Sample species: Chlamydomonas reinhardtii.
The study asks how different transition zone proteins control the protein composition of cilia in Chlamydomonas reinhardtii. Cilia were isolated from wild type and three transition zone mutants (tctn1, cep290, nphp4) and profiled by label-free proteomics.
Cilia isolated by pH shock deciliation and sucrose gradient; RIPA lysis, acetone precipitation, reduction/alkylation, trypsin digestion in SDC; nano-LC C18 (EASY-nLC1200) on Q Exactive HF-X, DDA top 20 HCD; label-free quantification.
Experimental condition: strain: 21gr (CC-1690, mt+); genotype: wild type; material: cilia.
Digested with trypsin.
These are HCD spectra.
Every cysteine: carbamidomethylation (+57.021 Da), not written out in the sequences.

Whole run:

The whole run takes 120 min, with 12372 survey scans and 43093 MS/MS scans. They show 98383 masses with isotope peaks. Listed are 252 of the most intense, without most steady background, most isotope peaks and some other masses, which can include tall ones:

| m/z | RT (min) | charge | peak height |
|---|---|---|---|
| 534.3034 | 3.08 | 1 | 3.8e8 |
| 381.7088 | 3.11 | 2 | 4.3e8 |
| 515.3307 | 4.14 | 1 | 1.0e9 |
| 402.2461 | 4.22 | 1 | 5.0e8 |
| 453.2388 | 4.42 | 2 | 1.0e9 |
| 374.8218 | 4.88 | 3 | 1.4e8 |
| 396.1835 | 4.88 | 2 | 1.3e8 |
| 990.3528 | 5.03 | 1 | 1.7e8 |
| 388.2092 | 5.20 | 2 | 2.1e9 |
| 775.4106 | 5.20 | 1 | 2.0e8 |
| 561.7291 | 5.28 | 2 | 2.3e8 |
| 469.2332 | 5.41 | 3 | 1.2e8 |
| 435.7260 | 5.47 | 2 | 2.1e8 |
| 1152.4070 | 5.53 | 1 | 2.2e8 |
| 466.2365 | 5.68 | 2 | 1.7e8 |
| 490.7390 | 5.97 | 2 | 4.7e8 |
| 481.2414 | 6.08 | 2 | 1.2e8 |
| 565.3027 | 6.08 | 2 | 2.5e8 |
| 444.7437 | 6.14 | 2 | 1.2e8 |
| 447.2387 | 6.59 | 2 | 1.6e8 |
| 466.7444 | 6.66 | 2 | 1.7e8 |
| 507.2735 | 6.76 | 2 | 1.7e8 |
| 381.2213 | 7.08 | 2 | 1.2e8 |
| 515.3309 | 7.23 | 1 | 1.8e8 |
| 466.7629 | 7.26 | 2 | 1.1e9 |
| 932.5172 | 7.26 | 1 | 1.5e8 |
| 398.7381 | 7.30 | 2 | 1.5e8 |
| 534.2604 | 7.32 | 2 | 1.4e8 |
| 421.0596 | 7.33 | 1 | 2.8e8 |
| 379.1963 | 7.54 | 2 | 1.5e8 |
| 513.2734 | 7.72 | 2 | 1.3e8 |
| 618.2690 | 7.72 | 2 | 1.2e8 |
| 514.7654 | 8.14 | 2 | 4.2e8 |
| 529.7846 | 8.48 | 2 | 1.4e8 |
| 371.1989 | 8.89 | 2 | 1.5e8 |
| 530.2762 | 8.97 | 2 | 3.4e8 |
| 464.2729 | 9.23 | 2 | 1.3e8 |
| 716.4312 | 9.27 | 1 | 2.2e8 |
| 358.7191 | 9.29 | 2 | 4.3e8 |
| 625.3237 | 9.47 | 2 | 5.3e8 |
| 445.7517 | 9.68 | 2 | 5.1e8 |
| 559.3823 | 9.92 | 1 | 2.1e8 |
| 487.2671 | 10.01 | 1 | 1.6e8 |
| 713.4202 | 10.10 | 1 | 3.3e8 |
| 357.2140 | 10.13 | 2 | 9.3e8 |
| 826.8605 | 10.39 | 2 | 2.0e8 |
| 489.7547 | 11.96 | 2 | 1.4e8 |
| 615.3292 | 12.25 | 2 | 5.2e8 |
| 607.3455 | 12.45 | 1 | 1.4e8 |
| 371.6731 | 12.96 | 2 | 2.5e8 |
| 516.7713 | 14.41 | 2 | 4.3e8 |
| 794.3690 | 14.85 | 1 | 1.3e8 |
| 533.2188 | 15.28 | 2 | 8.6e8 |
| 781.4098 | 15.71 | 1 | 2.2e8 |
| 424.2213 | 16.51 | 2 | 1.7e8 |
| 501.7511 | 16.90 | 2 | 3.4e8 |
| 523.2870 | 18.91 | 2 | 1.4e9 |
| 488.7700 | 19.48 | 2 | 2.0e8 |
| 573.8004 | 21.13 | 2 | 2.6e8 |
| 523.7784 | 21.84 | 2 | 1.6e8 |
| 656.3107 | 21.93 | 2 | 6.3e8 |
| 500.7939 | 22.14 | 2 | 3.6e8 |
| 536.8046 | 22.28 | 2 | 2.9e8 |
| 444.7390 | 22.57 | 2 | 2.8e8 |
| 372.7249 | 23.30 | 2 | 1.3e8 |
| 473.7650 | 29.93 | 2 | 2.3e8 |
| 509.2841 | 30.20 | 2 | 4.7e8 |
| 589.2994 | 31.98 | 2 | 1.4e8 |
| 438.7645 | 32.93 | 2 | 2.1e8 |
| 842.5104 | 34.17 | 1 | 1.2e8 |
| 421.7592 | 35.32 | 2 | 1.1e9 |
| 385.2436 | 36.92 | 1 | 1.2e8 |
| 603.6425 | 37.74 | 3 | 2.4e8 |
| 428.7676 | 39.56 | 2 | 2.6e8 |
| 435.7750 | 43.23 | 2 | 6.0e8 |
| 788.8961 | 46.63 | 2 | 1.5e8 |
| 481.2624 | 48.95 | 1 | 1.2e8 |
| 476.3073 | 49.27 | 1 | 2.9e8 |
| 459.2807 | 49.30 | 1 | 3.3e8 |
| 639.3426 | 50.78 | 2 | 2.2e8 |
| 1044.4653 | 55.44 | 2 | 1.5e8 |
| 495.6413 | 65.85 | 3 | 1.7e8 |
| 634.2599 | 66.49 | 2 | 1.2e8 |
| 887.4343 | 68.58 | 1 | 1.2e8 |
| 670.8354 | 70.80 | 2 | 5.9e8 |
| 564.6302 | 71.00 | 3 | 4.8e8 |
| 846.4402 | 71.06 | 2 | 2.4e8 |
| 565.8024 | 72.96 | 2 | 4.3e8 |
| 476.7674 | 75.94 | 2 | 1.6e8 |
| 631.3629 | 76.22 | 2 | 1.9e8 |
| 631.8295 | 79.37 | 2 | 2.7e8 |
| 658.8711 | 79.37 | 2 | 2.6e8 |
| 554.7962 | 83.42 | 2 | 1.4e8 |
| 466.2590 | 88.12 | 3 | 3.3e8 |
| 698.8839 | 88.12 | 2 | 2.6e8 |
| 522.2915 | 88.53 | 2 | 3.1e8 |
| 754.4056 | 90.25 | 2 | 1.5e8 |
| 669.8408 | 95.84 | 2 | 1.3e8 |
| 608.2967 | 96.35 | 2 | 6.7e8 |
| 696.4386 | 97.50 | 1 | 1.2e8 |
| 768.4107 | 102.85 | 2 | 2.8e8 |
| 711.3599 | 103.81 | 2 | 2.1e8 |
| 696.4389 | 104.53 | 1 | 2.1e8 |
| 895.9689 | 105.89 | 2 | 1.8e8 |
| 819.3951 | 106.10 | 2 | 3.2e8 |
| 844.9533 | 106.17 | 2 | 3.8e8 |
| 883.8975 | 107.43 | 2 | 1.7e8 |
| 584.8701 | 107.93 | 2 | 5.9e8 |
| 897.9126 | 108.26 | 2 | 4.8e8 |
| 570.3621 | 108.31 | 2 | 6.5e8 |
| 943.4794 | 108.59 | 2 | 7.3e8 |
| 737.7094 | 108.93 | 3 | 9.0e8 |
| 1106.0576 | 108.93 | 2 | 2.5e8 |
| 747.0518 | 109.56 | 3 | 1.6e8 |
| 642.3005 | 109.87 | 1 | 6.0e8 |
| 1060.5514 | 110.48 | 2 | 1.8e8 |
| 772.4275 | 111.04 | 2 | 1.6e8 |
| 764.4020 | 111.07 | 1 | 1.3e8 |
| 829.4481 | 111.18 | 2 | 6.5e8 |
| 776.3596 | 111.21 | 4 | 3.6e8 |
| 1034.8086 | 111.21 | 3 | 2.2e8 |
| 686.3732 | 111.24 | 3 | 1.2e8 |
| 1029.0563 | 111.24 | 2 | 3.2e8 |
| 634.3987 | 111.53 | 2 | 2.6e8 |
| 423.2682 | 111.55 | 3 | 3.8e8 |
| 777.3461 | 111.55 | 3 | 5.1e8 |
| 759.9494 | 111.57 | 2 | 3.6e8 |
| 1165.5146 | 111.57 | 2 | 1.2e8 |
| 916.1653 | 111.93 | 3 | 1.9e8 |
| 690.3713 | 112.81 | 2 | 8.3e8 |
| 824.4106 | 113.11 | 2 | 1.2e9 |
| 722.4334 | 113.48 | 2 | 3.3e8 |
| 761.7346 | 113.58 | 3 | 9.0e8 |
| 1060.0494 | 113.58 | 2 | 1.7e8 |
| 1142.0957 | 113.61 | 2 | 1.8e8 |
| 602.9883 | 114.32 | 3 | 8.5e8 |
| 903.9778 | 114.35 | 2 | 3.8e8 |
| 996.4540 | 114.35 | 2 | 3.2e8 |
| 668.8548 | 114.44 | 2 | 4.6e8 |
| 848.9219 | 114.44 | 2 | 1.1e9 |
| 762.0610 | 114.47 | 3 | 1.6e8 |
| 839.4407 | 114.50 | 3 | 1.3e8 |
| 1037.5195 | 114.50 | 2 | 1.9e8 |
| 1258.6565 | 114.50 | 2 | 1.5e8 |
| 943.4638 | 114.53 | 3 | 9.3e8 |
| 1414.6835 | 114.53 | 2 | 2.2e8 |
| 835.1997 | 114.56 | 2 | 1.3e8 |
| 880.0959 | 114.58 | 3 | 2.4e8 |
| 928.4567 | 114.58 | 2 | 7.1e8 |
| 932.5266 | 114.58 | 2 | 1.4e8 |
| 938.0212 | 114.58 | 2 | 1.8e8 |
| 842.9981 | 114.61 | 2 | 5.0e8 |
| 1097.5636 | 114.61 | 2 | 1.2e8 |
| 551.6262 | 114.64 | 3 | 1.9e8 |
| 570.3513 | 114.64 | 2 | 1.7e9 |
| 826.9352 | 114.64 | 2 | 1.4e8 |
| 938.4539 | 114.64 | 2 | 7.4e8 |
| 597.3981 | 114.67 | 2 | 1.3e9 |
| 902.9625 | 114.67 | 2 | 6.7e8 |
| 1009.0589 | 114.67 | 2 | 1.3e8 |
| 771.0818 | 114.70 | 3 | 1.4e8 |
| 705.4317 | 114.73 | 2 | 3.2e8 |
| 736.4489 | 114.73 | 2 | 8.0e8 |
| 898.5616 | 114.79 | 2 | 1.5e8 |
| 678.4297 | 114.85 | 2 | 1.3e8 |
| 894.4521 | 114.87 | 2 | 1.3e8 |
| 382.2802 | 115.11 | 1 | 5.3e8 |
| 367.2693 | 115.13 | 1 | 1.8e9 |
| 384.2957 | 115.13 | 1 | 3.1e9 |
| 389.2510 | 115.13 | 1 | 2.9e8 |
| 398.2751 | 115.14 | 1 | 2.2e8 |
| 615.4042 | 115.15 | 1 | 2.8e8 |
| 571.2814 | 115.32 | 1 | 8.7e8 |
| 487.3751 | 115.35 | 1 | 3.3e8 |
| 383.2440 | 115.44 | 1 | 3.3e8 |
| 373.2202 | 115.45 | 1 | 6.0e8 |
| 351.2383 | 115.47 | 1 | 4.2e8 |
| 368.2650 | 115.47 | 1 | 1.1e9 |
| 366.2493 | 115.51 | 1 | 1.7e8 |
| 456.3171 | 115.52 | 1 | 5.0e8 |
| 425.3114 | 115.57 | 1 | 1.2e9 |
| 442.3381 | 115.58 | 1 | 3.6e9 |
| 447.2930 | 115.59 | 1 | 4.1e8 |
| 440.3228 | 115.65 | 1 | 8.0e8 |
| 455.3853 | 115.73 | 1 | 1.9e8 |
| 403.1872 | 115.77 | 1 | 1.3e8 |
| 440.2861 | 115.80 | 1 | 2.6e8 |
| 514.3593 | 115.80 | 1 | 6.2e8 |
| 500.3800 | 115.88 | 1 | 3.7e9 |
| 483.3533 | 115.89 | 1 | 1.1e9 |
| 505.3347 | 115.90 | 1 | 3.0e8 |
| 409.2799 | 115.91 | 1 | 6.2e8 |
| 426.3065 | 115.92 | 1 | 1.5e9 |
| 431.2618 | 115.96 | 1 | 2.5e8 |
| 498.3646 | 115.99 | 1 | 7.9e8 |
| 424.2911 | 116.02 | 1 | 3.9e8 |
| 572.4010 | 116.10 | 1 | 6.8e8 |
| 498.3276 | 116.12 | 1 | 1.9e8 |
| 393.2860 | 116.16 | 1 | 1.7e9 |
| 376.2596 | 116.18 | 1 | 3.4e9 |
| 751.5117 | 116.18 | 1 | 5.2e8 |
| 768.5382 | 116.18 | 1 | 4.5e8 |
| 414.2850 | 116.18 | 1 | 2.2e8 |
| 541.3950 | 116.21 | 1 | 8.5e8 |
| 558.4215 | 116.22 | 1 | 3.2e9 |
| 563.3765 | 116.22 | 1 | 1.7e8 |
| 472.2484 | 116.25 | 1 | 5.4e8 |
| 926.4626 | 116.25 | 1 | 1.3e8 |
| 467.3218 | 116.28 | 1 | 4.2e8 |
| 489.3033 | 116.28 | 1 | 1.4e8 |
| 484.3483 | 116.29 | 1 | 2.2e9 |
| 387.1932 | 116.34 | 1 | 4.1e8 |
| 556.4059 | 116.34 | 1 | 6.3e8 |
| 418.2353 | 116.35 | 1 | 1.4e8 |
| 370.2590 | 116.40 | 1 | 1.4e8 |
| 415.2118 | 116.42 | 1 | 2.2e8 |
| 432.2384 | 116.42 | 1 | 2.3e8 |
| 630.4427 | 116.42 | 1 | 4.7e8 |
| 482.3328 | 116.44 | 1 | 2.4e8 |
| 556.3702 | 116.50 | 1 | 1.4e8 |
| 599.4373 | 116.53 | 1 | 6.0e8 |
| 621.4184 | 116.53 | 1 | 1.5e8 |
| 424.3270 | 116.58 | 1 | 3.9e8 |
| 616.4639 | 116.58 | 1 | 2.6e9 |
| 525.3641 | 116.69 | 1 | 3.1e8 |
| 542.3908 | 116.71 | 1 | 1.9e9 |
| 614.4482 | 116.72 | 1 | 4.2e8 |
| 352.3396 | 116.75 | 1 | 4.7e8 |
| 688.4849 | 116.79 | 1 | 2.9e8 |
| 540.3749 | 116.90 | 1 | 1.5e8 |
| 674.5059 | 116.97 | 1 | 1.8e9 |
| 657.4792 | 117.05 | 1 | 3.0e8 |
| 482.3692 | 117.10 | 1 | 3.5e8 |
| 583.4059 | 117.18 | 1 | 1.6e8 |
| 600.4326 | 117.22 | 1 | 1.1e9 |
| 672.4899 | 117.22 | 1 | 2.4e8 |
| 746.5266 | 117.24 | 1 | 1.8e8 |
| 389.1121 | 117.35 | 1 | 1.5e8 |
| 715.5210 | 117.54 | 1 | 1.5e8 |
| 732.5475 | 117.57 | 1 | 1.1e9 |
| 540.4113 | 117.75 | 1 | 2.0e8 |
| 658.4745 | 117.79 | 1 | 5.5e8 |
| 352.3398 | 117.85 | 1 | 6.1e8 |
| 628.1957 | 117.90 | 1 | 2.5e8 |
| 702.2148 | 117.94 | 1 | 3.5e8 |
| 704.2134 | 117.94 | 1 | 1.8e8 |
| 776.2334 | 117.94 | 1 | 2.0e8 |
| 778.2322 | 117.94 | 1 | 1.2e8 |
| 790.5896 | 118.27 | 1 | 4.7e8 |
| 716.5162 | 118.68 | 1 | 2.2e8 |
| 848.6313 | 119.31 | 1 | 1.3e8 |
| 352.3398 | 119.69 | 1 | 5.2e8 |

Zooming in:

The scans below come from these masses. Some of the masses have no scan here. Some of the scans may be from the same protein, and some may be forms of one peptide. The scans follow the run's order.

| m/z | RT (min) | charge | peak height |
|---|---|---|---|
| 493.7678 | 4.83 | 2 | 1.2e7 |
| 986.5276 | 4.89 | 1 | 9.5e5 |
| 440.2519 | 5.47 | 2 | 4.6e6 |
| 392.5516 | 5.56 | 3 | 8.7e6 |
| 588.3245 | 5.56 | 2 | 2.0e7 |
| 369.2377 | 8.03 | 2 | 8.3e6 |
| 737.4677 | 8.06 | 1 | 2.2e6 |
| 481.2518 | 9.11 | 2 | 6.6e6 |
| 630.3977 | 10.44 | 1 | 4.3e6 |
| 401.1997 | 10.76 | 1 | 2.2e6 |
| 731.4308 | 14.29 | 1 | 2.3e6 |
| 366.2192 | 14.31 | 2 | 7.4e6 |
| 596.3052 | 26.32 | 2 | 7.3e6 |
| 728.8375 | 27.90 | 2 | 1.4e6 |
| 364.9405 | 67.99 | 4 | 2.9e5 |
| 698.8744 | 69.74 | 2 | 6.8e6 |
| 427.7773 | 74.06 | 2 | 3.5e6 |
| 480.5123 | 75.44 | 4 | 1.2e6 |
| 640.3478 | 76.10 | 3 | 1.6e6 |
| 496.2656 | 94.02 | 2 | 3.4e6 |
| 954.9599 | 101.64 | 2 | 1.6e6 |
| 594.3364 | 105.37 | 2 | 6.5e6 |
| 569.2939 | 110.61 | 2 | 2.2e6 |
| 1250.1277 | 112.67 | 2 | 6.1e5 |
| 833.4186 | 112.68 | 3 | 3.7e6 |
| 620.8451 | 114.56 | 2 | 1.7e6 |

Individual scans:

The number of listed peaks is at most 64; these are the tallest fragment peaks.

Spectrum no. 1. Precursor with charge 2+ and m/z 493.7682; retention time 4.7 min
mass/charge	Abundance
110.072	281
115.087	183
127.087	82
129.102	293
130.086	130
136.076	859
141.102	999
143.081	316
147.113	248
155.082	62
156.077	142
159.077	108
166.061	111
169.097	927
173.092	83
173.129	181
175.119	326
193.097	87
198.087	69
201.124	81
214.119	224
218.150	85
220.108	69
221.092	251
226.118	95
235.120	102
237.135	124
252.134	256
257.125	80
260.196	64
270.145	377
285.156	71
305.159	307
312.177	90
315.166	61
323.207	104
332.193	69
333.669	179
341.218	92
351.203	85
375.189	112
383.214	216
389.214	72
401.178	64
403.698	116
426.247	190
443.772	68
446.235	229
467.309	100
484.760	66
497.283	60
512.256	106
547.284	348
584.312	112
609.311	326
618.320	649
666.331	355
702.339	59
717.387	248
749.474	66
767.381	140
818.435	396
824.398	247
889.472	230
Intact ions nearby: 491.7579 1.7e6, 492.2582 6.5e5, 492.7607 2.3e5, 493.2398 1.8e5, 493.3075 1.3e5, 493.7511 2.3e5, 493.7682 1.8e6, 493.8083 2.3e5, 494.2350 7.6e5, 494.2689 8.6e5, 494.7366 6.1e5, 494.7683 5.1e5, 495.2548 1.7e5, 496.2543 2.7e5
Candidates, best first:
1. PATVATGGNAK [99%]
Source protein: Kinesin-like protein KLP1 (KLP1, P46870)
Labelled peaks:
- a2, 141.102
- b2, 169.097
- y7, 618.320
- y9, 818.435
- b3, 270.145
- y6, 547.284
- y1-H2O, 129.102
- b3-H2O, 252.134
- y1, 147.113
- y8, 717.387
- y10, 889.472
- y5, 446.235
- y1-NH3, 130.086
- int TG, 159.077
- b4-H2O, 351.203
- y2, 218.150
- int AT, 173.092
- y2-NH3, 201.124
- y4, 389.214
- y3, 332.193
- parent-H2O++, 484.760
- int AT-H2O, 155.082
- y3-NH3, 315.166

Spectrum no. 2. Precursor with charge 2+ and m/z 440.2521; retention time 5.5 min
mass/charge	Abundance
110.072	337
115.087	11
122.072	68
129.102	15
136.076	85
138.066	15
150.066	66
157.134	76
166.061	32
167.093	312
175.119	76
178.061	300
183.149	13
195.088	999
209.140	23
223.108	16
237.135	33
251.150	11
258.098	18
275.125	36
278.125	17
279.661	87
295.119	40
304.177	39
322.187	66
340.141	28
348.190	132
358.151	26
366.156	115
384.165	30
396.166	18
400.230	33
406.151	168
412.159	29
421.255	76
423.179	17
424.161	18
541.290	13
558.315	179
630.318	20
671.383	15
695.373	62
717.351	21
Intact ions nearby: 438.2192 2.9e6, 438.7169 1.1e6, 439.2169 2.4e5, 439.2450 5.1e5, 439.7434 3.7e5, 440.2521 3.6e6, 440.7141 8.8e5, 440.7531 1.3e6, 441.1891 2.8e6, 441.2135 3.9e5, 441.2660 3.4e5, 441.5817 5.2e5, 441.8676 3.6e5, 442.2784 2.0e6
Candidates, best first:
1. AIHHVFR [99%]
Source protein: Kinesin-like protein KLP1 (KLP1, P46870)
Labelled peaks:
- H immonium, 110.072
- b5, 558.315
- y5++, 348.190
- b5++, 279.661
- a2, 157.134
- y1, 175.119
- y3, 421.255
- b3, 322.187
- y5, 695.373
- b3-H2O, 304.177
- y4-NH3, 541.290

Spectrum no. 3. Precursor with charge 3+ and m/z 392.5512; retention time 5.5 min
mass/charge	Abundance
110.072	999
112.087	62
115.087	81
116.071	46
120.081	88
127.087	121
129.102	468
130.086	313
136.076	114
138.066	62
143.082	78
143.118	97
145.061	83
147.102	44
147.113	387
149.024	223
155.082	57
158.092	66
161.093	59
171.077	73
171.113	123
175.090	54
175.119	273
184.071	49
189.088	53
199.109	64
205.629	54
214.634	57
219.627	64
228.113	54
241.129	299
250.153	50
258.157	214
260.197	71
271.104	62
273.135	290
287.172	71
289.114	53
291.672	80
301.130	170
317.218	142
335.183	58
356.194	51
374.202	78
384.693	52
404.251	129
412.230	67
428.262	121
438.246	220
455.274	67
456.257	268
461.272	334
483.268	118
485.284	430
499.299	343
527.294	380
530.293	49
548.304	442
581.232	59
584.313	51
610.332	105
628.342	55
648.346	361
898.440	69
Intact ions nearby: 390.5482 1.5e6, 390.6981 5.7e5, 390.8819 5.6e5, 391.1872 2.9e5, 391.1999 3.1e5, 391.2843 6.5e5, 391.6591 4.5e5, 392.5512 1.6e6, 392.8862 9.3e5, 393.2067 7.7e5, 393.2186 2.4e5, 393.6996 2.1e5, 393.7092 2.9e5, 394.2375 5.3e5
Candidates, best first:
1. TRPTATSGSGLK [99%]
Source protein: Kinesin-like protein KLP1 (KLP1, P46870)
Labelled peaks:
- y1-H2O, 129.102
- y6, 548.304
- y1, 147.113
- b5, 527.294
- a5, 499.299
- y5, 461.272
- y1-NH3, 130.086
- b2-NH3, 241.129
- b4, 456.257
- b4-H2O, 438.246
- b2, 258.157
- y3, 317.218
- y4, 404.251
- a4, 428.262
- b6-H2O, 610.332
- y2, 260.197
- b10-H2O, 898.440
- b4-H2O++, 219.627
- R-NH3 immonium, 112.087
- b6, 628.342
- int SGSG, 289.114
- y6-H2O, 530.293

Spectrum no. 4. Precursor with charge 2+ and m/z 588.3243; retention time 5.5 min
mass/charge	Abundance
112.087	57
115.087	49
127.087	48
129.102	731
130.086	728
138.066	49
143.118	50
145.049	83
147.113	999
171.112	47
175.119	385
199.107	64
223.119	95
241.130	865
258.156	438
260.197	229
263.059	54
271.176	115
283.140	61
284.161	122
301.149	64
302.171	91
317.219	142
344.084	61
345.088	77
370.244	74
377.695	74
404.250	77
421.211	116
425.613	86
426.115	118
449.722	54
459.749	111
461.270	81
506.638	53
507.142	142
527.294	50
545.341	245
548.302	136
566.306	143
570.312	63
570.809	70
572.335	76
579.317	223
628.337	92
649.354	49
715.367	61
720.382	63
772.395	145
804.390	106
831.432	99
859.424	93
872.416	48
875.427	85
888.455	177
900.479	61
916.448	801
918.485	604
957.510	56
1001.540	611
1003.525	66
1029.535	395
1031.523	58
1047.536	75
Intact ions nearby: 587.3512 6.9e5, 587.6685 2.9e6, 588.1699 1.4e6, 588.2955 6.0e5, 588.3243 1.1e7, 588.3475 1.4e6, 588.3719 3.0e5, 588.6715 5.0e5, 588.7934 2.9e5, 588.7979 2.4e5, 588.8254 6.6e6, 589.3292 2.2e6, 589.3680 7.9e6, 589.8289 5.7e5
Same neutral mass as scan 3, in a different charge state and at about the same time. Shared peaks include scan 3's b5, b6, y1, y2, y3, y4, y5 and y6.
Candidates, best first:
1. TRPTATSGSGLK [99%]
Source protein: Kinesin-like protein KLP1 (KLP1, P46870)
Labelled peaks:
- y1, 147.113
- b2-NH3, 241.130
- b10, 916.448
- y1-H2O, 129.102
- y1-NH3, 130.086
- a11, 1001.540
- y10, 918.485
- b2, 258.156
- b11, 1029.535
- y2, 260.197
- parent-H2O++, 579.317
- a10, 888.455
- b8, 772.395
- y3, 317.219
- y6, 548.302
- b9-H2O++, 421.211
- y10++, 459.749
- a9, 831.432
- b9, 859.424
- b6, 628.337
- y5, 461.270
- y4, 404.250
- b8-H2O++, 377.695
- int PT, 199.107
- y8, 720.382
- y10-H2O, 900.479
- b7, 715.367
- R-NH3 immonium, 112.087
- b10-H2O++, 449.722
- int GL-CO, 143.118
- b5, 527.294
- y7, 649.354
- int GL, 171.112

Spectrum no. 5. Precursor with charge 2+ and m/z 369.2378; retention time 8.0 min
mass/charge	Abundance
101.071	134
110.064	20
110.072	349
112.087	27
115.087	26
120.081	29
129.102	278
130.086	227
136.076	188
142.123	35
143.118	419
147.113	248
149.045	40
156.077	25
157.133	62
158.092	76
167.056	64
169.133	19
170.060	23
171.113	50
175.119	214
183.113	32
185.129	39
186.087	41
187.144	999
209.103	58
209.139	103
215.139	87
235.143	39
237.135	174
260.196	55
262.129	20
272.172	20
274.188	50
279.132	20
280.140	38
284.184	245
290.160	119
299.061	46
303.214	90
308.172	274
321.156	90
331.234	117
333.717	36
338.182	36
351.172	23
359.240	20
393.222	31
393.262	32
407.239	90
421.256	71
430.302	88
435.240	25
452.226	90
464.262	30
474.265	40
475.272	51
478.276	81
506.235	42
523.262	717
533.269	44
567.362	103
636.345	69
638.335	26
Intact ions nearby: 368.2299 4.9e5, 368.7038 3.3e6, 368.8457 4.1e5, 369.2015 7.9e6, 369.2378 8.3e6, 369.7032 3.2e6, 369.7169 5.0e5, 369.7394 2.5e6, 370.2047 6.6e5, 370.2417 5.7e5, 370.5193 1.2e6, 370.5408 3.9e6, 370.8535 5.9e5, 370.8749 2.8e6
Candidates, best first:
1. AVHVAIK [99%]
Source protein: Kinesin-like protein KLP1 (KLP1, P46870)
Labelled peaks:
- a2, 143.118
- H immonium, 110.072
- y1-H2O, 129.102
- b3, 308.172
- y1, 147.113
- y5++, 284.184
- y1-NH3, 130.086
- b3-H2O, 290.160
- y3, 331.234
- y5, 567.362
- b4, 407.239
- y4, 430.302
- b5, 478.276
- int HVAI, 421.256
- y2, 260.196
- b2, 171.113
- y6++, 333.717

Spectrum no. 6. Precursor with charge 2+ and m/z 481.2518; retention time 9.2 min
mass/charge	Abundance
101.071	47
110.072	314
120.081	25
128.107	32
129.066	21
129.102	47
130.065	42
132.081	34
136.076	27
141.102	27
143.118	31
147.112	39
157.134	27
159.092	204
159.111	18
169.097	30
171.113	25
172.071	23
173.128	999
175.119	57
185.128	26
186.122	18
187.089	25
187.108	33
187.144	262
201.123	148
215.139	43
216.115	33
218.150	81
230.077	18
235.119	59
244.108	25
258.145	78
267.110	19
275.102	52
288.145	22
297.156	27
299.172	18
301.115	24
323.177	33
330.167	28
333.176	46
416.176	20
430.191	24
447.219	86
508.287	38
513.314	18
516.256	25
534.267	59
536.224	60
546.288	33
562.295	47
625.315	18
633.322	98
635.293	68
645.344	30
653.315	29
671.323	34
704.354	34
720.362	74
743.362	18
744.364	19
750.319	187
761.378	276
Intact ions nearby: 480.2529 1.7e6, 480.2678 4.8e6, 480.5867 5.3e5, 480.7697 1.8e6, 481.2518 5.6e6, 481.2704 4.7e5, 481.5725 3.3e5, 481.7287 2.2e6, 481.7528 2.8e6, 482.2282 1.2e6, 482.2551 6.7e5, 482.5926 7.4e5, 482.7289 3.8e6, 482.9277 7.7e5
Candidates, best first:
1. SLGASVNDAK [99%]
Source protein: Kinesin-like protein KLP1 (KLP1, P46870)
Labelled peaks:
- a2, 173.128
- y8, 761.378
- b2, 201.123
- y6, 633.322
- y4, 447.219
- y2, 218.150
- b3, 258.145
- y1-H2O, 129.102
- int GA-CO, 101.071
- y3, 333.176
- y1, 147.112
- y7, 704.354
- int SV, 187.108
- y5, 546.288
- int LG-CO, 143.118
- int SV-H2O, 169.097
- int LG, 171.113
- int NDA, 301.115
- y4-NH3, 430.191
- int GA, 129.066
- int SVND, 416.176
- y8-H2O, 743.362
- int SV-CO, 159.111
- int ND, 230.077

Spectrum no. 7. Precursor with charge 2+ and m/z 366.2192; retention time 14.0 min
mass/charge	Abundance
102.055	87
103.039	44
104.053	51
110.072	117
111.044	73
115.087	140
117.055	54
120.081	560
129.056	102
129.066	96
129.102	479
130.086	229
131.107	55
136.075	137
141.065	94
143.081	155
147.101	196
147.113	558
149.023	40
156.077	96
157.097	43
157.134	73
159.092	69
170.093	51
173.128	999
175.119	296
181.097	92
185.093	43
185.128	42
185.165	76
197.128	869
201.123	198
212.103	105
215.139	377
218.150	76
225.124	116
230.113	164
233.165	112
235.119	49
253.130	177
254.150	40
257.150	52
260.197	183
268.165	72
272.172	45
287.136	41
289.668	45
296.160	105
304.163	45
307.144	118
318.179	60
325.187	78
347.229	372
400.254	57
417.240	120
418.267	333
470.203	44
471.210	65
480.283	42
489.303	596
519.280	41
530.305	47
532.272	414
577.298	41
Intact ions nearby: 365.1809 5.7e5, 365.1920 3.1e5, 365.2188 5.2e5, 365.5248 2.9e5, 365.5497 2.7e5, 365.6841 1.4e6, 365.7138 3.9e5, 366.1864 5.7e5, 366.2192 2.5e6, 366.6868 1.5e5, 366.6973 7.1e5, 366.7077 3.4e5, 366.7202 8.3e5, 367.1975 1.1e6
Candidates, best first:
1. ELAASLK [99%]
Source protein: Kinesin-like protein KLP1 (KLP1, P46870)
Labelled peaks:
- y5, 489.303
- y1, 147.113
- y1-H2O, 129.102
- a2, 215.139
- y3, 347.229
- y4, 418.267
- y1-NH3, 130.086
- y4-NH3++, 201.123
- y2, 260.197
- int AAS, 230.113
- b2-H2O, 225.124
- int AAS-H2O, 212.103
- b3-H2O, 296.160
- a1, 102.055
- y4-H2O, 400.254

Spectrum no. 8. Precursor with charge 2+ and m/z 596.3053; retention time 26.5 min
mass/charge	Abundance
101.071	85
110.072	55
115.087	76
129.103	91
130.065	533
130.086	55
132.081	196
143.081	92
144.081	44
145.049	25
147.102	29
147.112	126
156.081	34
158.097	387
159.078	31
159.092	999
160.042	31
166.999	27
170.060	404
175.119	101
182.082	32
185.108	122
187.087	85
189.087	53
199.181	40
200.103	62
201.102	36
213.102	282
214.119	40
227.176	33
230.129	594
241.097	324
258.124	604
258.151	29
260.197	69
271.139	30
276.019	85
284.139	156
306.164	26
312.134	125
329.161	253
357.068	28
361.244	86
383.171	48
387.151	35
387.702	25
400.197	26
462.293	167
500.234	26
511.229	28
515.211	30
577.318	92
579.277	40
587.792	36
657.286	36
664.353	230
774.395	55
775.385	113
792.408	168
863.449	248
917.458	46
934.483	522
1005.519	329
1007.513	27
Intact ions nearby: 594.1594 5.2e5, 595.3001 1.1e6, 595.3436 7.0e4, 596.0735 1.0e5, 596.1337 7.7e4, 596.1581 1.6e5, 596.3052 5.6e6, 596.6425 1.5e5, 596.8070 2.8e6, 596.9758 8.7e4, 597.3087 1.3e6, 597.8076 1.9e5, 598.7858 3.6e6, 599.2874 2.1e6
Candidates, best first:
1. WAAAQSDTTLK [99%]
Source protein: Kinesin-like protein KLP1 (KLP1, P46870)
Labelled peaks:
- W immonium, 159.092
- b2, 258.124
- a2, 230.129
- y9, 934.483
- y10, 1005.519
- b3, 329.161
- y8, 863.449
- y6, 664.353
- y7, 792.408
- y4, 462.293
- y1, 147.112
- y7-NH3, 775.385
- y5, 577.318
- int AA, 143.081
- y1-H2O, 129.103
- y3, 361.244
- Q immonium, 101.071
- int AA-CO, 115.087
- y2, 260.197
- int AQ, 200.103
- y7-H2O, 774.395
- y1-NH3, 130.086
- y9-NH3, 917.458
- int AAA, 214.119
- parent-NH3++, 587.792
- int AAQ, 271.139
- b5-NH3, 511.229
- b4, 400.197
- y7-H2O++, 387.702

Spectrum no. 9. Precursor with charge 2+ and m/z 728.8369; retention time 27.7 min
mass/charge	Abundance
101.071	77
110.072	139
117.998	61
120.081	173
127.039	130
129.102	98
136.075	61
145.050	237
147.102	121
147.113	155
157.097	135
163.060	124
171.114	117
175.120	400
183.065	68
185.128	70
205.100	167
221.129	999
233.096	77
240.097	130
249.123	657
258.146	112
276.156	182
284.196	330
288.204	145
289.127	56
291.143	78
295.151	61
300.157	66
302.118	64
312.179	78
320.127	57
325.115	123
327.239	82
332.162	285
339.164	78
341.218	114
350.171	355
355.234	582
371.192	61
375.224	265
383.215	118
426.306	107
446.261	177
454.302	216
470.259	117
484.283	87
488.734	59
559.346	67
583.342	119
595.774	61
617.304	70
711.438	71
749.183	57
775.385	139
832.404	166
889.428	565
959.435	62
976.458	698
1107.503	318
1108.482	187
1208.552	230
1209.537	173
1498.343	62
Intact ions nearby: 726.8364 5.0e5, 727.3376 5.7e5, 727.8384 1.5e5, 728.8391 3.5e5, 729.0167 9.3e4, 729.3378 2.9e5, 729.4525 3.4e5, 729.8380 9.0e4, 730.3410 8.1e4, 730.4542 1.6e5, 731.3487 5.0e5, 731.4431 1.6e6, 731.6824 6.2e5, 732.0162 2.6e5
Candidates, best first:
1. TFTMSGGGTAYAHR [99%]
Source protein: Kinesin-like protein KLP1 (KLP1, P46870)
Labelled peaks:
- a2, 221.129
- y10, 976.458
- b2, 249.123
- y9, 889.428
- y1, 175.120
- b3, 350.171
- y11, 1107.503
- b3-H2O, 332.162
- y12, 1208.552
- F immonium, 120.081
- int TM-CO, 205.100
- y8, 832.404
- H immonium, 110.072
- y7, 775.385
- y3, 383.215
- y2, 312.179
- int TM, 233.096
- int TMS-H2O, 302.118
- y10-NH3, 959.435
- Y immonium, 136.075
- y2-NH3, 295.151
- y12-H2O++, 595.774
- y10++, 488.734
- int TMS, 320.127

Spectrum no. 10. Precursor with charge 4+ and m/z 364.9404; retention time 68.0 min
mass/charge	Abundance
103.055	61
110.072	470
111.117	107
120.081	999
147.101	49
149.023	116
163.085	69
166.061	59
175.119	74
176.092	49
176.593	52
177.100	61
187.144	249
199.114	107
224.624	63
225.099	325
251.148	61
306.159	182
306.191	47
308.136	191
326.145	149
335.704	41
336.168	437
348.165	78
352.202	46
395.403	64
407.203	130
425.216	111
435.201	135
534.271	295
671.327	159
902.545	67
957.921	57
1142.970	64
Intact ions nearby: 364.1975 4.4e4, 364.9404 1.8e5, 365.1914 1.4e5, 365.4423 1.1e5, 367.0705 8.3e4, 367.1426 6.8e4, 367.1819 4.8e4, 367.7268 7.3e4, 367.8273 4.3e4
Candidates, best first:
1. SHTVFTIHVEMR [99%]
Source protein: Kinesin-like protein KLP1 (KLP1, P46870)
Labelled peaks:
- F immonium, 120.081
- H immonium, 110.072
- y5++, 336.168
- b2, 225.099
- y4, 534.271
- b3-H2O, 308.136
- y2, 306.159
- y5, 671.327
- b3, 326.145
- y3, 435.201
- b4-H2O, 407.203
- b4, 425.216
- y1, 175.119
- int IH, 251.148

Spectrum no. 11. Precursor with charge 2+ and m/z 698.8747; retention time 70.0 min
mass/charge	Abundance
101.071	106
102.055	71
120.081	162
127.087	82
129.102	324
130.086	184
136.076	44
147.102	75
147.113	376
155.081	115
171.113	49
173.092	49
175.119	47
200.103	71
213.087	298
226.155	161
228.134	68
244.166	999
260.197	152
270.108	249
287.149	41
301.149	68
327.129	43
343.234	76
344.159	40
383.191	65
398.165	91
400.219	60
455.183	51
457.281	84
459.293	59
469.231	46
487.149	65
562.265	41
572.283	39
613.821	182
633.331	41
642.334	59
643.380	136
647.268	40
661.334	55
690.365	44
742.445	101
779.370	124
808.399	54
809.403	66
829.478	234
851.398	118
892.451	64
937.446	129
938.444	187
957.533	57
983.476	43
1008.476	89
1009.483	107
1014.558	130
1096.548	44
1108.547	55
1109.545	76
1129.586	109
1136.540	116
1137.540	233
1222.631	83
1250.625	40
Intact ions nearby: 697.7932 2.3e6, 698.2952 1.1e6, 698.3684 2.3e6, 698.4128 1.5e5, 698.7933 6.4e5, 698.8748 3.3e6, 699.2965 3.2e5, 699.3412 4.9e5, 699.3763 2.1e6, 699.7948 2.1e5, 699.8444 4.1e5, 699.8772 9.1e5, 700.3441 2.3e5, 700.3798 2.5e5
Candidates, best first:
1. LGPDGQSVSVNVPK [99%]
Source protein: Kinesin-like protein KLP1 (KLP1, P46870)
Labelled peaks:
- y2, 244.166
- y1, 147.113
- y1-H2O, 129.102
- int PD, 213.087
- int GPD, 270.108
- y8, 829.478
- y1-NH3, 130.086
- y12++, 613.821
- y2-H2O, 226.155
- y6, 643.380
- y10, 1014.558
- int GP, 155.081
- y11, 1129.586
- Q immonium, 101.071
- y7, 742.445
- int PDGQ, 398.165
- y4, 457.281
- int GP-CO, 127.087
- y3, 343.234
- int SVN, 301.149
- b4, 383.191
- int VSVN, 400.219
- y13++, 642.334
- y9, 957.533
- b2, 171.113
- parent-NH3++, 690.365
- int GPDG, 327.129
- y13-H2O++, 633.331
- b13, 1250.625
Likely also present: FREEVFEAQLK/2 at m/z 698.37, with y2 260.197, y4 459.293, b4 562.265, b5 661.334, b6 808.399, b7 937.446, b8 1008.476, b9 1136.540

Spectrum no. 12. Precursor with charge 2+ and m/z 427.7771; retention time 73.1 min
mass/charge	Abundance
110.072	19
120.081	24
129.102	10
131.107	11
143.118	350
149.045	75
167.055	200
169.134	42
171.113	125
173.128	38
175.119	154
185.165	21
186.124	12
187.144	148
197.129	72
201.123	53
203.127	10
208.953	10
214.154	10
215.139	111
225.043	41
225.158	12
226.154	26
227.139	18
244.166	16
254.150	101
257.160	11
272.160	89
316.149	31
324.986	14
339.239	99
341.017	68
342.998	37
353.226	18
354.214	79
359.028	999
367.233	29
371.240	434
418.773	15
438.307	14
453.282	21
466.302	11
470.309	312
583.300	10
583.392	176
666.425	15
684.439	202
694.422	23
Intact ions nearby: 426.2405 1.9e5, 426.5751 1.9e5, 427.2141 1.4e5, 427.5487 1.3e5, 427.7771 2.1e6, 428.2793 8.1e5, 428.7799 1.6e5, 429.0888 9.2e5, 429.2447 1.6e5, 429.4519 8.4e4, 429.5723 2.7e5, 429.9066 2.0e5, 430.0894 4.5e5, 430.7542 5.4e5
Candidates, best first:
1. GLTLVPVR [99%]
Source protein: Kinesin-like protein KLP1 (KLP1, P46870)
Labelled peaks:
- y3, 371.240
- a2, 143.118
- y4, 470.309
- y6, 684.439
- y5, 583.392
- y1, 175.119
- int LT-CO, 187.144
- b2, 171.113
- int LT, 215.139
- b3-H2O, 254.150
- b3, 272.160
- y3-NH3, 354.214
- int VP, 197.129
- int VP-CO, 169.134
- b4-H2O, 367.233
- y4-NH3, 453.282
- a3, 244.166
- y6-H2O, 666.425
- parent-H2O++, 418.773
- b5-H2O, 466.302
- y2-NH3, 257.160

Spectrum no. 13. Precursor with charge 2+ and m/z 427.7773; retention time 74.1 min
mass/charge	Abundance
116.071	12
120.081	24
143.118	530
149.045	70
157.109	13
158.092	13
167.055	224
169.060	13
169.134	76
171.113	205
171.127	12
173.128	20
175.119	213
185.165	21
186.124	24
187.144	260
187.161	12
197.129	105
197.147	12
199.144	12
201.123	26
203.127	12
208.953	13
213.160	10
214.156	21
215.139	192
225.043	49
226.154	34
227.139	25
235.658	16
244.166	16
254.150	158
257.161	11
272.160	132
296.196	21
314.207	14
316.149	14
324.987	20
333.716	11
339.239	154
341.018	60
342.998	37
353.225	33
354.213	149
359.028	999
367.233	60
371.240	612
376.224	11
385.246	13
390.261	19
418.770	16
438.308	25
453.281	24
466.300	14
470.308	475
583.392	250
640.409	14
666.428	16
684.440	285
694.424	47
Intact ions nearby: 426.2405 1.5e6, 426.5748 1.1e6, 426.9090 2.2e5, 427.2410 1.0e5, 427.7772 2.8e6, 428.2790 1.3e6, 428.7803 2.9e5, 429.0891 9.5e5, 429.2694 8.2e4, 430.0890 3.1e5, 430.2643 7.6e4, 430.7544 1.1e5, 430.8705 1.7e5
Same precursor as scan 12. Shared peaks include that scan's b2, b3, y1, y3, y4, y5 and y6.
Candidates, best first:
1. GLTLVPVR [99%]
Source protein: Kinesin-like protein KLP1 (KLP1, P46870)
Labelled peaks:
- y3, 371.240
- a2, 143.118
- y4, 470.308
- y6, 684.440
- int LT-CO, 187.144
- y5, 583.392
- y1, 175.119
- b2, 171.113
- int LT, 215.139
- b3-H2O, 254.150
- y3-NH3, 354.213
- b3, 272.160
- int VP, 197.129
- int VP-CO, 169.134
- b4-H2O, 367.233
- y4-NH3, 453.281
- int VPV, 296.196
- int LV-CO, 185.165
- y7-H2O++, 390.261
- a3, 244.166
- parent-H2O++, 418.770
- y4++, 235.658
- y6-H2O, 666.428
- b5-H2O, 466.300
- int TLV, 314.207
- b4, 385.246
- y1-H2O, 157.109
- y1-NH3, 158.092
- y6-H2O++, 333.716
- y2-NH3, 257.161
- int LV, 213.160

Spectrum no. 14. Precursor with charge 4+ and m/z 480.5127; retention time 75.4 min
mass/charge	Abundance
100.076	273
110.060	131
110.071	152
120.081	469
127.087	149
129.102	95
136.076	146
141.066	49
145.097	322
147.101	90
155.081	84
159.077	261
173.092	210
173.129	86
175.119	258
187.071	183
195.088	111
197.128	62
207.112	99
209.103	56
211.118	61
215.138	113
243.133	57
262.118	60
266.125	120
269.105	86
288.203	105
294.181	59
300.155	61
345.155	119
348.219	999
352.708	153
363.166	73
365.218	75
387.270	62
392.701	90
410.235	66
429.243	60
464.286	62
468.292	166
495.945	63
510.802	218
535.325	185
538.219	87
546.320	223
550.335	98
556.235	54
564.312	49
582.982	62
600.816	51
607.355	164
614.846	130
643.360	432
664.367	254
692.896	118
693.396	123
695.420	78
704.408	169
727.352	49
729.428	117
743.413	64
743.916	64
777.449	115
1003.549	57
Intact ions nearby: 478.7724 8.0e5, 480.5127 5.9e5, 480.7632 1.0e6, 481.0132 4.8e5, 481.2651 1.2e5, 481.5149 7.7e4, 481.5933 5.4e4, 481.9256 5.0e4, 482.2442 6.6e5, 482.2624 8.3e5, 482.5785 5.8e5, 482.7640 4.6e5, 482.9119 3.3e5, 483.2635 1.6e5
Candidates, best first:
1. ATGGFTVGHAPLDARPPVR [99%]
Source protein: Kinesin-like protein KLP1 (KLP1, P46870)
Labelled peaks:
- y6++, 348.219
- F immonium, 120.081
- y12++, 643.360
- a2, 145.097
- int TG, 159.077
- y1, 175.119
- y10++, 546.320
- y9++, 510.802
- b2, 173.092
- int DA, 187.071
- y4, 468.292
- H immonium, 110.071
- y11++, 614.846
- y13++ isotope, 693.396
- int GHA, 266.125
- y13++, 692.896
- int GH, 195.088
- b2-H2O, 155.081
- y6, 695.420
- int TGGF, 363.166
- y11+++, 410.235
- y14++ isotope, 743.916
- y14++, 743.413
- y14+++, 495.945
- y17+++, 582.982
- int PV, 197.128
- int LDA, 300.155
- y12+++, 429.243
- int GGF, 262.118
- int PPV, 294.181
- int HA, 209.103
- int TG-H2O, 141.066

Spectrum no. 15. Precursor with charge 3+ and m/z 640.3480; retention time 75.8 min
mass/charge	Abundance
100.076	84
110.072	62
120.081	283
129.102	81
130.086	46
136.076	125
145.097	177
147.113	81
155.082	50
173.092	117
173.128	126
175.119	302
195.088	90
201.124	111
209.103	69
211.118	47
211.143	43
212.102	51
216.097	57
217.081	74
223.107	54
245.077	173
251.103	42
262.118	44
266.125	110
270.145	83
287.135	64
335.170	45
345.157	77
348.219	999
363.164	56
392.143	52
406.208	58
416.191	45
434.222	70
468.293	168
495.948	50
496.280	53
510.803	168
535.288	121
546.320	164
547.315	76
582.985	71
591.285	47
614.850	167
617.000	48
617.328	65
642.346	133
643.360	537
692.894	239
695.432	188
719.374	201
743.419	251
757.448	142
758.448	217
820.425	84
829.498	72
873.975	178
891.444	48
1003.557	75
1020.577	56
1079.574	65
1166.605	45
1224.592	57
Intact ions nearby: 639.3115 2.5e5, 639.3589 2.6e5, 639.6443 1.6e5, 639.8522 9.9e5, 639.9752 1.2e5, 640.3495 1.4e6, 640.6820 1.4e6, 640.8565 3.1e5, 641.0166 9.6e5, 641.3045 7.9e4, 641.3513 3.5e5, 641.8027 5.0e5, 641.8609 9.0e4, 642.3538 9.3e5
The same neutral mass as scan 14, in a different charge state and at about the same time. Recurring here: scan 14's y6++, y9++, y10++, y11++, y12++, y13++, y14++ and y17+++.
Candidates, best first:
1. ATGGFTVGHAPLDARPPVR [99%]
Source protein: Kinesin-like protein KLP1 (KLP1, P46870)
Labelled peaks:
- y6++, 348.219
- y12++, 643.360
- y1, 175.119
- F immonium, 120.081
- y14++, 743.419
- y13++, 692.894
- y6, 695.432
- y17++, 873.975
- a2, 145.097
- y9++, 510.803
- y4, 468.293
- y11++, 614.850
- y10++, 546.320
- int TV-CO, 173.128
- b2, 173.092
- int TV, 201.124
- int GHA, 266.125
- int GH, 195.088
- y17+++, 582.985
- int HA, 209.103
- b4, 287.135
- H immonium, 110.072
- int TGG, 216.097
- b13, 1224.592
- int TGGF, 363.164
- b3-H2O, 212.102
- b2-H2O, 155.082
- b5-H2O, 416.191
- int GGF, 262.118
- int PL, 211.143

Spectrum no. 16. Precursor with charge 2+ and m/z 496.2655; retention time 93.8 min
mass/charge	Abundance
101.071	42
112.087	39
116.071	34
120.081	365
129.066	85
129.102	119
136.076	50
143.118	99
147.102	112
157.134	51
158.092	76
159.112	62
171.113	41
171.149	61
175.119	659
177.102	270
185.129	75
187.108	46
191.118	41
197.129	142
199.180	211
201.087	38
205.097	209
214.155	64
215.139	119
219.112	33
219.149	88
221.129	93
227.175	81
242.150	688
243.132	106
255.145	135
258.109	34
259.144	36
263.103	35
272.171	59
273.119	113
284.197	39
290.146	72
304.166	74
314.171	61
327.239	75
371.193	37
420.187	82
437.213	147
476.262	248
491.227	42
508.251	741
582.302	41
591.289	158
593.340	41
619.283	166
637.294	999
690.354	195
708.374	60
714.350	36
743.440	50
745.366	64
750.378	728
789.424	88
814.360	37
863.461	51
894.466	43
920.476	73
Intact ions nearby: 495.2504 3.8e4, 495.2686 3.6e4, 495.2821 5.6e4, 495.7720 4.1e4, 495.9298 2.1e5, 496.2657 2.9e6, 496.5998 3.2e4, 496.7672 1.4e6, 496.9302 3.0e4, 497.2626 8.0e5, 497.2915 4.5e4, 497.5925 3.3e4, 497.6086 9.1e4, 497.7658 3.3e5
Candidates, best first:
1. AGLLEAFDR [99%]
Source protein: Kinesin-like protein KLP1 (KLP1, P46870)
Labelled peaks:
- y5, 637.294
- y4, 508.251
- y6, 750.378
- b3, 242.150
- y1, 175.119
- F immonium, 120.081
- int LL-CO, 199.180
- y5-H2O, 619.283
- y3, 437.213
- int LE-CO, 215.139
- y2-NH3, 273.119
- int LE, 243.132
- int GL-CO, 143.118
- b2, 129.066
- y3-NH3, 420.187
- int LL, 227.175
- y1-NH3, 158.092
- y8, 920.476
- y2, 290.146
- a3, 214.155
- int LEA, 314.171
- y7, 863.461
- a2, 101.071
- y4-NH3, 491.227
- int GL, 171.113
- int AF-CO, 191.118
- int GLL, 284.197
- R-NH3 immonium, 112.087
- int EA, 201.087
- int FD, 263.103
- int AF, 219.112
Likely also present: GFVVDGFPR/2 at m/z 497.26, with b2 205.097, y2 272.171, b3 304.166, y4 476.262, y5 591.289, y6 690.354, y7 789.424

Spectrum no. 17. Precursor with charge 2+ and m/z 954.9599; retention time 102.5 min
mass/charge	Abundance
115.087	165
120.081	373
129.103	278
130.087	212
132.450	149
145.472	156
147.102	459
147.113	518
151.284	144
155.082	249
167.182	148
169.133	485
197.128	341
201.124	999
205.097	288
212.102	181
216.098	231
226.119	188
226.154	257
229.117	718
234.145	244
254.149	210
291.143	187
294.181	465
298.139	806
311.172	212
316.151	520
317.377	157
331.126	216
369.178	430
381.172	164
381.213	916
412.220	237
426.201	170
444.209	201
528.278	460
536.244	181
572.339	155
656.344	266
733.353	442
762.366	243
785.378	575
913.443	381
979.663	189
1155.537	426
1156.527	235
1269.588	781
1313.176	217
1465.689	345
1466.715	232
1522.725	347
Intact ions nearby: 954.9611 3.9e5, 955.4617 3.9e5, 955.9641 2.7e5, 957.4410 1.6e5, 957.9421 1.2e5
Candidates, best first:
1. DLSAGPVNNQQEQFSFK [99%]
Source protein: Kinesin-like protein KLP1 (KLP1, P46870)
Labelled peaks:
- a2, 201.124
- y3, 381.213
- b3-H2O, 298.139
- y10, 1269.588
- b2, 229.117
- y6, 785.378
- b3, 316.151
- y1, 147.113
- int PV-CO, 169.133
- y2, 294.181
- y4, 528.278
- y12++, 733.353
- b4-H2O, 369.178
- y9, 1155.537
- y7, 913.443
- F immonium, 120.081
- y13, 1522.725
- y12, 1465.689
- int PV, 197.128
- y1-H2O, 129.103
- y5, 656.344
- int GP, 155.082
- int SAG, 216.098
- int PVN, 311.172
- y1-NH3, 130.087
- int GPV, 254.149
- b5, 444.209
- int AGP, 226.119
- b5-H2O, 426.201

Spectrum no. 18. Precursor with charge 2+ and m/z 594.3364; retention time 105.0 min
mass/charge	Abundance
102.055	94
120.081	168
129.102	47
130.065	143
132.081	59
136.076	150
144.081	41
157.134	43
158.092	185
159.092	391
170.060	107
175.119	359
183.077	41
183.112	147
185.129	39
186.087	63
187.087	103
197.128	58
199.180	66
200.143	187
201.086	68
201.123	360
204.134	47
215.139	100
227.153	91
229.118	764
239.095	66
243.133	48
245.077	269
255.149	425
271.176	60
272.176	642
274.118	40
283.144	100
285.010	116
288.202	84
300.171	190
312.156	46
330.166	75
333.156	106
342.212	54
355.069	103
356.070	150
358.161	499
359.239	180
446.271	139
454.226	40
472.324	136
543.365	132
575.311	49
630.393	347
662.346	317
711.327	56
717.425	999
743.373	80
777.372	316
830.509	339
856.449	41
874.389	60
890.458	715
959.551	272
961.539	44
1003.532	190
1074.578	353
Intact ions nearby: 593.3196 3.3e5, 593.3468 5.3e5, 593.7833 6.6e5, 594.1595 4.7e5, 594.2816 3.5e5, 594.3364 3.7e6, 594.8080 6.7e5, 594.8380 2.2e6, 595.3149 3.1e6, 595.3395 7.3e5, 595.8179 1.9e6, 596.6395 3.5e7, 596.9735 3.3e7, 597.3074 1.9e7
Candidates, best first:
1. IDELSSALALR [99%]
Source protein: Kinesin-like protein KLP1 (KLP1, P46870)
Labelled peaks:
- y7, 717.425
- b2, 229.118
- b3, 358.161
- a2, 201.123
- y1, 175.119
- y10, 1074.578
- y6, 630.393
- y8, 830.509
- y9, 959.551
- int DE, 245.077
- y1-NH3, 158.092
- y3, 359.239
- y4, 472.324
- y5, 543.365
- int EL-CO, 215.139
- E immonium, 102.055
- y2, 288.202
- a3, 330.166
- y2-NH3, 271.176
- y3-NH3, 342.212
- int EL, 243.133
- int AL-CO, 157.134
- int AL, 185.129

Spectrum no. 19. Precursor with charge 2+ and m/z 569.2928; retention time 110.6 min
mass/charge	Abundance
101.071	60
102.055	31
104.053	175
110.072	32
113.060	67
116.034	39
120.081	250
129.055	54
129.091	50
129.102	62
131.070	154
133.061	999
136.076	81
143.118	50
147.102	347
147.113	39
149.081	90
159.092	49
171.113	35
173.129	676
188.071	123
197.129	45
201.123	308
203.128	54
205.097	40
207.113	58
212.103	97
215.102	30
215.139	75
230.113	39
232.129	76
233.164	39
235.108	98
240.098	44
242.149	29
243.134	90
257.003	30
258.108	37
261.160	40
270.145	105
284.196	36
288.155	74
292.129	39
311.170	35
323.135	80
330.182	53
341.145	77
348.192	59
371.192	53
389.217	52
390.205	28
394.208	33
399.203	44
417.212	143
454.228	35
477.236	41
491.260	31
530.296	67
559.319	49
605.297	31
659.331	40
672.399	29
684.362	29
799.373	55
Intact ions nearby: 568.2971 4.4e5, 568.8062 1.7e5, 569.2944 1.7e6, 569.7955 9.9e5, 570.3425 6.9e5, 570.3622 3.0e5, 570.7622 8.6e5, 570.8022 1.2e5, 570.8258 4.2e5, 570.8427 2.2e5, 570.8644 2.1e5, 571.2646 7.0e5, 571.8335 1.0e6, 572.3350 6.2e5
Candidates, best first:
1. SLSFLEQTVN [45%]
Source protein: Kinesin-like protein KLP1 (KLP1, P46870), if the peptide is right
Labelled peaks:
- y1, 133.061
- a2, 173.129
- b2, 201.123
- F immonium, 120.081
- b4-H2O, 417.212
- b3-H2O, 270.145
- int SF, 235.108
- int QT-H2O, 212.103
- int LE, 243.134
- y2, 232.129
- int LE-CO, 215.139
- b3, 288.155
- b5-H2O, 530.296
- Q immonium, 101.071
- int LSF, 348.192
- int SF-CO, 207.113
- int LEQ, 371.192
- int LSF-H2O, 330.182
- int EQ-H2O, 240.098
- int SFLE, 477.236
- int FL, 261.160
- b6-H2O, 659.331
- int FL-CO, 233.164
- int QT, 230.113
- y1-NH3, 116.034
- int EQ, 258.108
- E immonium, 102.055
- y2-NH3, 215.102
- int FLE, 390.205

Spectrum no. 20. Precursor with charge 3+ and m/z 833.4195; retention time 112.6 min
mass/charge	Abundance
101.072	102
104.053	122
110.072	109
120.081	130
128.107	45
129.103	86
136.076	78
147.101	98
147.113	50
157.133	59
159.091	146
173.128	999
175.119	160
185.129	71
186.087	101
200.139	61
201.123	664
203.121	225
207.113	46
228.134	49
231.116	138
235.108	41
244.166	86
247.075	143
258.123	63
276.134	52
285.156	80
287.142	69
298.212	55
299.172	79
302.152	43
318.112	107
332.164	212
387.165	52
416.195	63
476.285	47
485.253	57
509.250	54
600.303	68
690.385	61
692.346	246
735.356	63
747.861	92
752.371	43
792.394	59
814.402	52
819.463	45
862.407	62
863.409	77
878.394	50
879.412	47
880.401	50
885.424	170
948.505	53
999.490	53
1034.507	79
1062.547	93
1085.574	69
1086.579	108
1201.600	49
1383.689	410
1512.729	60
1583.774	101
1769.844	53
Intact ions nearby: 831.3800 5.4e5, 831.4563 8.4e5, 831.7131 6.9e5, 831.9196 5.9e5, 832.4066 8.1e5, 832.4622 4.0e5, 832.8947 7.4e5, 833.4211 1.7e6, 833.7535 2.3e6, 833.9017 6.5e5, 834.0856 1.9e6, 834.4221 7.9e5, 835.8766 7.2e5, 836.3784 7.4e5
Candidates, best first:
1. TVMVANIWAEPSHNEETLSTLR [99%]
Source protein: Kinesin-like protein KLP1 (KLP1, P46870)
Labelled peaks:
- a2, 173.128
- b2, 201.123
- y12, 1383.689
- y12++, 692.346
- int VM-CO, 203.121
- b3, 332.164
- y15++, 885.424
- y1, 175.119
- W immonium, 159.091
- int VM, 231.116
- M immonium, 104.053
- H immonium, 110.072
- int AN, 186.087
- y14, 1583.774
- y9, 1062.547
- y13-H2O++, 747.861
- int VAN, 285.156
- int ANI, 299.172
- y18++, 1034.507
- y10++, 600.303
- int WA, 258.123
- int MVAN, 416.195
- int NI-CO, 200.139
- y13, 1512.729
- y14++, 792.394
- int ANIW, 485.253
- y8, 948.505
- y15, 1769.844
- int WAE, 387.165
- int NI, 228.134
- y4, 476.285
- y7, 819.463
- int MVA, 302.152

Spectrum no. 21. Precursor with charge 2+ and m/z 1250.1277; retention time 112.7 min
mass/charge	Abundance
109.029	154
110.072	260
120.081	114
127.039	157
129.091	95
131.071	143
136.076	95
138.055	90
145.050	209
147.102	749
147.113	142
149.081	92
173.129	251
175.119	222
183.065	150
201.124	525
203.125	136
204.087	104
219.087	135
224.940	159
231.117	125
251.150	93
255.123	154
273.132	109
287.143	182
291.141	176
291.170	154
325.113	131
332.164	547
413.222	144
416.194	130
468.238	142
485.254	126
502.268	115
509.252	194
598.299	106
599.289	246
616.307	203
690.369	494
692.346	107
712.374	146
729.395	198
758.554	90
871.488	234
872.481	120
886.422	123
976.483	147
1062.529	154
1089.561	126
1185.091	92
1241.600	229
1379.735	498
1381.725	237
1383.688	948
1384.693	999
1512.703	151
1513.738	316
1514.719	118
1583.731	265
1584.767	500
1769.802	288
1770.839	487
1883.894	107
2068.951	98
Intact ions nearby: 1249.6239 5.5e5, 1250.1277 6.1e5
Candidates, best first:
1. TVMVANIWAEPSHNEETLSTLR isolated at M+1 [90%]
Source protein: Kinesin-like protein KLP1 (KLP1, P46870)
Labelled peaks:
- y12 isotope, 1384.693
- y12, 1383.688
- b3, 332.164
- b2, 201.124
- H immonium, 110.072
- a2, 173.129
- b6-NH3, 599.289
- y1, 175.119
- b6, 616.307
- b7, 729.395
- y9, 1062.529
- y13, 1512.703
- b7-NH3, 712.374
- b4-H2O, 413.222
- int MVAN, 416.194
- int ANIW, 485.254
- b5, 502.268
- y12++, 692.346
- b6-H2O, 598.299

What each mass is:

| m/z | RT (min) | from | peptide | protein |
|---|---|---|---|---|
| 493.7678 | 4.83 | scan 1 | PATVATGGNAK | KLP1 |
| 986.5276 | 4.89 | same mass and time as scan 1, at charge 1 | PATVATGGNAK | KLP1 |
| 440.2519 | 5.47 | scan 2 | AIHHVFR | KLP1 |
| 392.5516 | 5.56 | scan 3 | TRPTATSGSGLK | KLP1 |
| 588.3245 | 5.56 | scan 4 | TRPTATSGSGLK | KLP1 |
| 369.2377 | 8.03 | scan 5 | AVHVAIK | KLP1 |
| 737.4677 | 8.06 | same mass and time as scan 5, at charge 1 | AVHVAIK | KLP1 |
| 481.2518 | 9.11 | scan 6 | SLGASVNDAK | KLP1 |
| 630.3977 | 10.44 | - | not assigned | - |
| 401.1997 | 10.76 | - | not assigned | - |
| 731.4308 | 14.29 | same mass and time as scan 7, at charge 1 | ELAASLK | KLP1 |
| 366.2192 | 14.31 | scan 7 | ELAASLK | KLP1 |
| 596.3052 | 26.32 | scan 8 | WAAAQSDTTLK | KLP1 |
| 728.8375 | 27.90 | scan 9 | TFTMSGGGTAYAHR | KLP1 |
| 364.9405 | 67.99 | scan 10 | SHTVFTIHVEMR | KLP1 |
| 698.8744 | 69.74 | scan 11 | LGPDGQSVSVNVPK | KLP1 |
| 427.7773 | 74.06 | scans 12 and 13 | GLTLVPVR | KLP1 |
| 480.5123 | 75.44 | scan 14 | ATGGFTVGHAPLDARPPVR | KLP1 |
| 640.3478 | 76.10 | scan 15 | ATGGFTVGHAPLDARPPVR | KLP1 |
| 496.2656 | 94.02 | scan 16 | AGLLEAFDR | KLP1 |
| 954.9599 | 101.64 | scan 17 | DLSAGPVNNQQEQFSFK | KLP1 |
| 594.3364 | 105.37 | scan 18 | IDELSSALALR | KLP1 |
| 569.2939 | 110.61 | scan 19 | SLSFLEQTVN (only a guess) | KLP1, if the peptide is right |
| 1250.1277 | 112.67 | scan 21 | TVMVANIWAEPSHNEETLSTLR isolated at M+1 | KLP1 |
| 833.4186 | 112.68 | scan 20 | TVMVANIWAEPSHNEETLSTLR | KLP1 |
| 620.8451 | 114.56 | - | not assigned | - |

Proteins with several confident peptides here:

- Scans 1, 2, 3, 4, 5, 6, 7, 8, 9, 10, 11, 12, 13, 14, 15, 16, 17, 18, 20 and 21: 16 peptides of Kinesin-like protein KLP1 (KLP1, P46870). These scans cover residues 12-54, 98-111, 117-123, 175-182, 212-223, 306-327, 424-430, 470-488, 568-574, 589-598, 601-611, 668-687 and 745-755 of its 776 residues. Scan 19 may belong here too.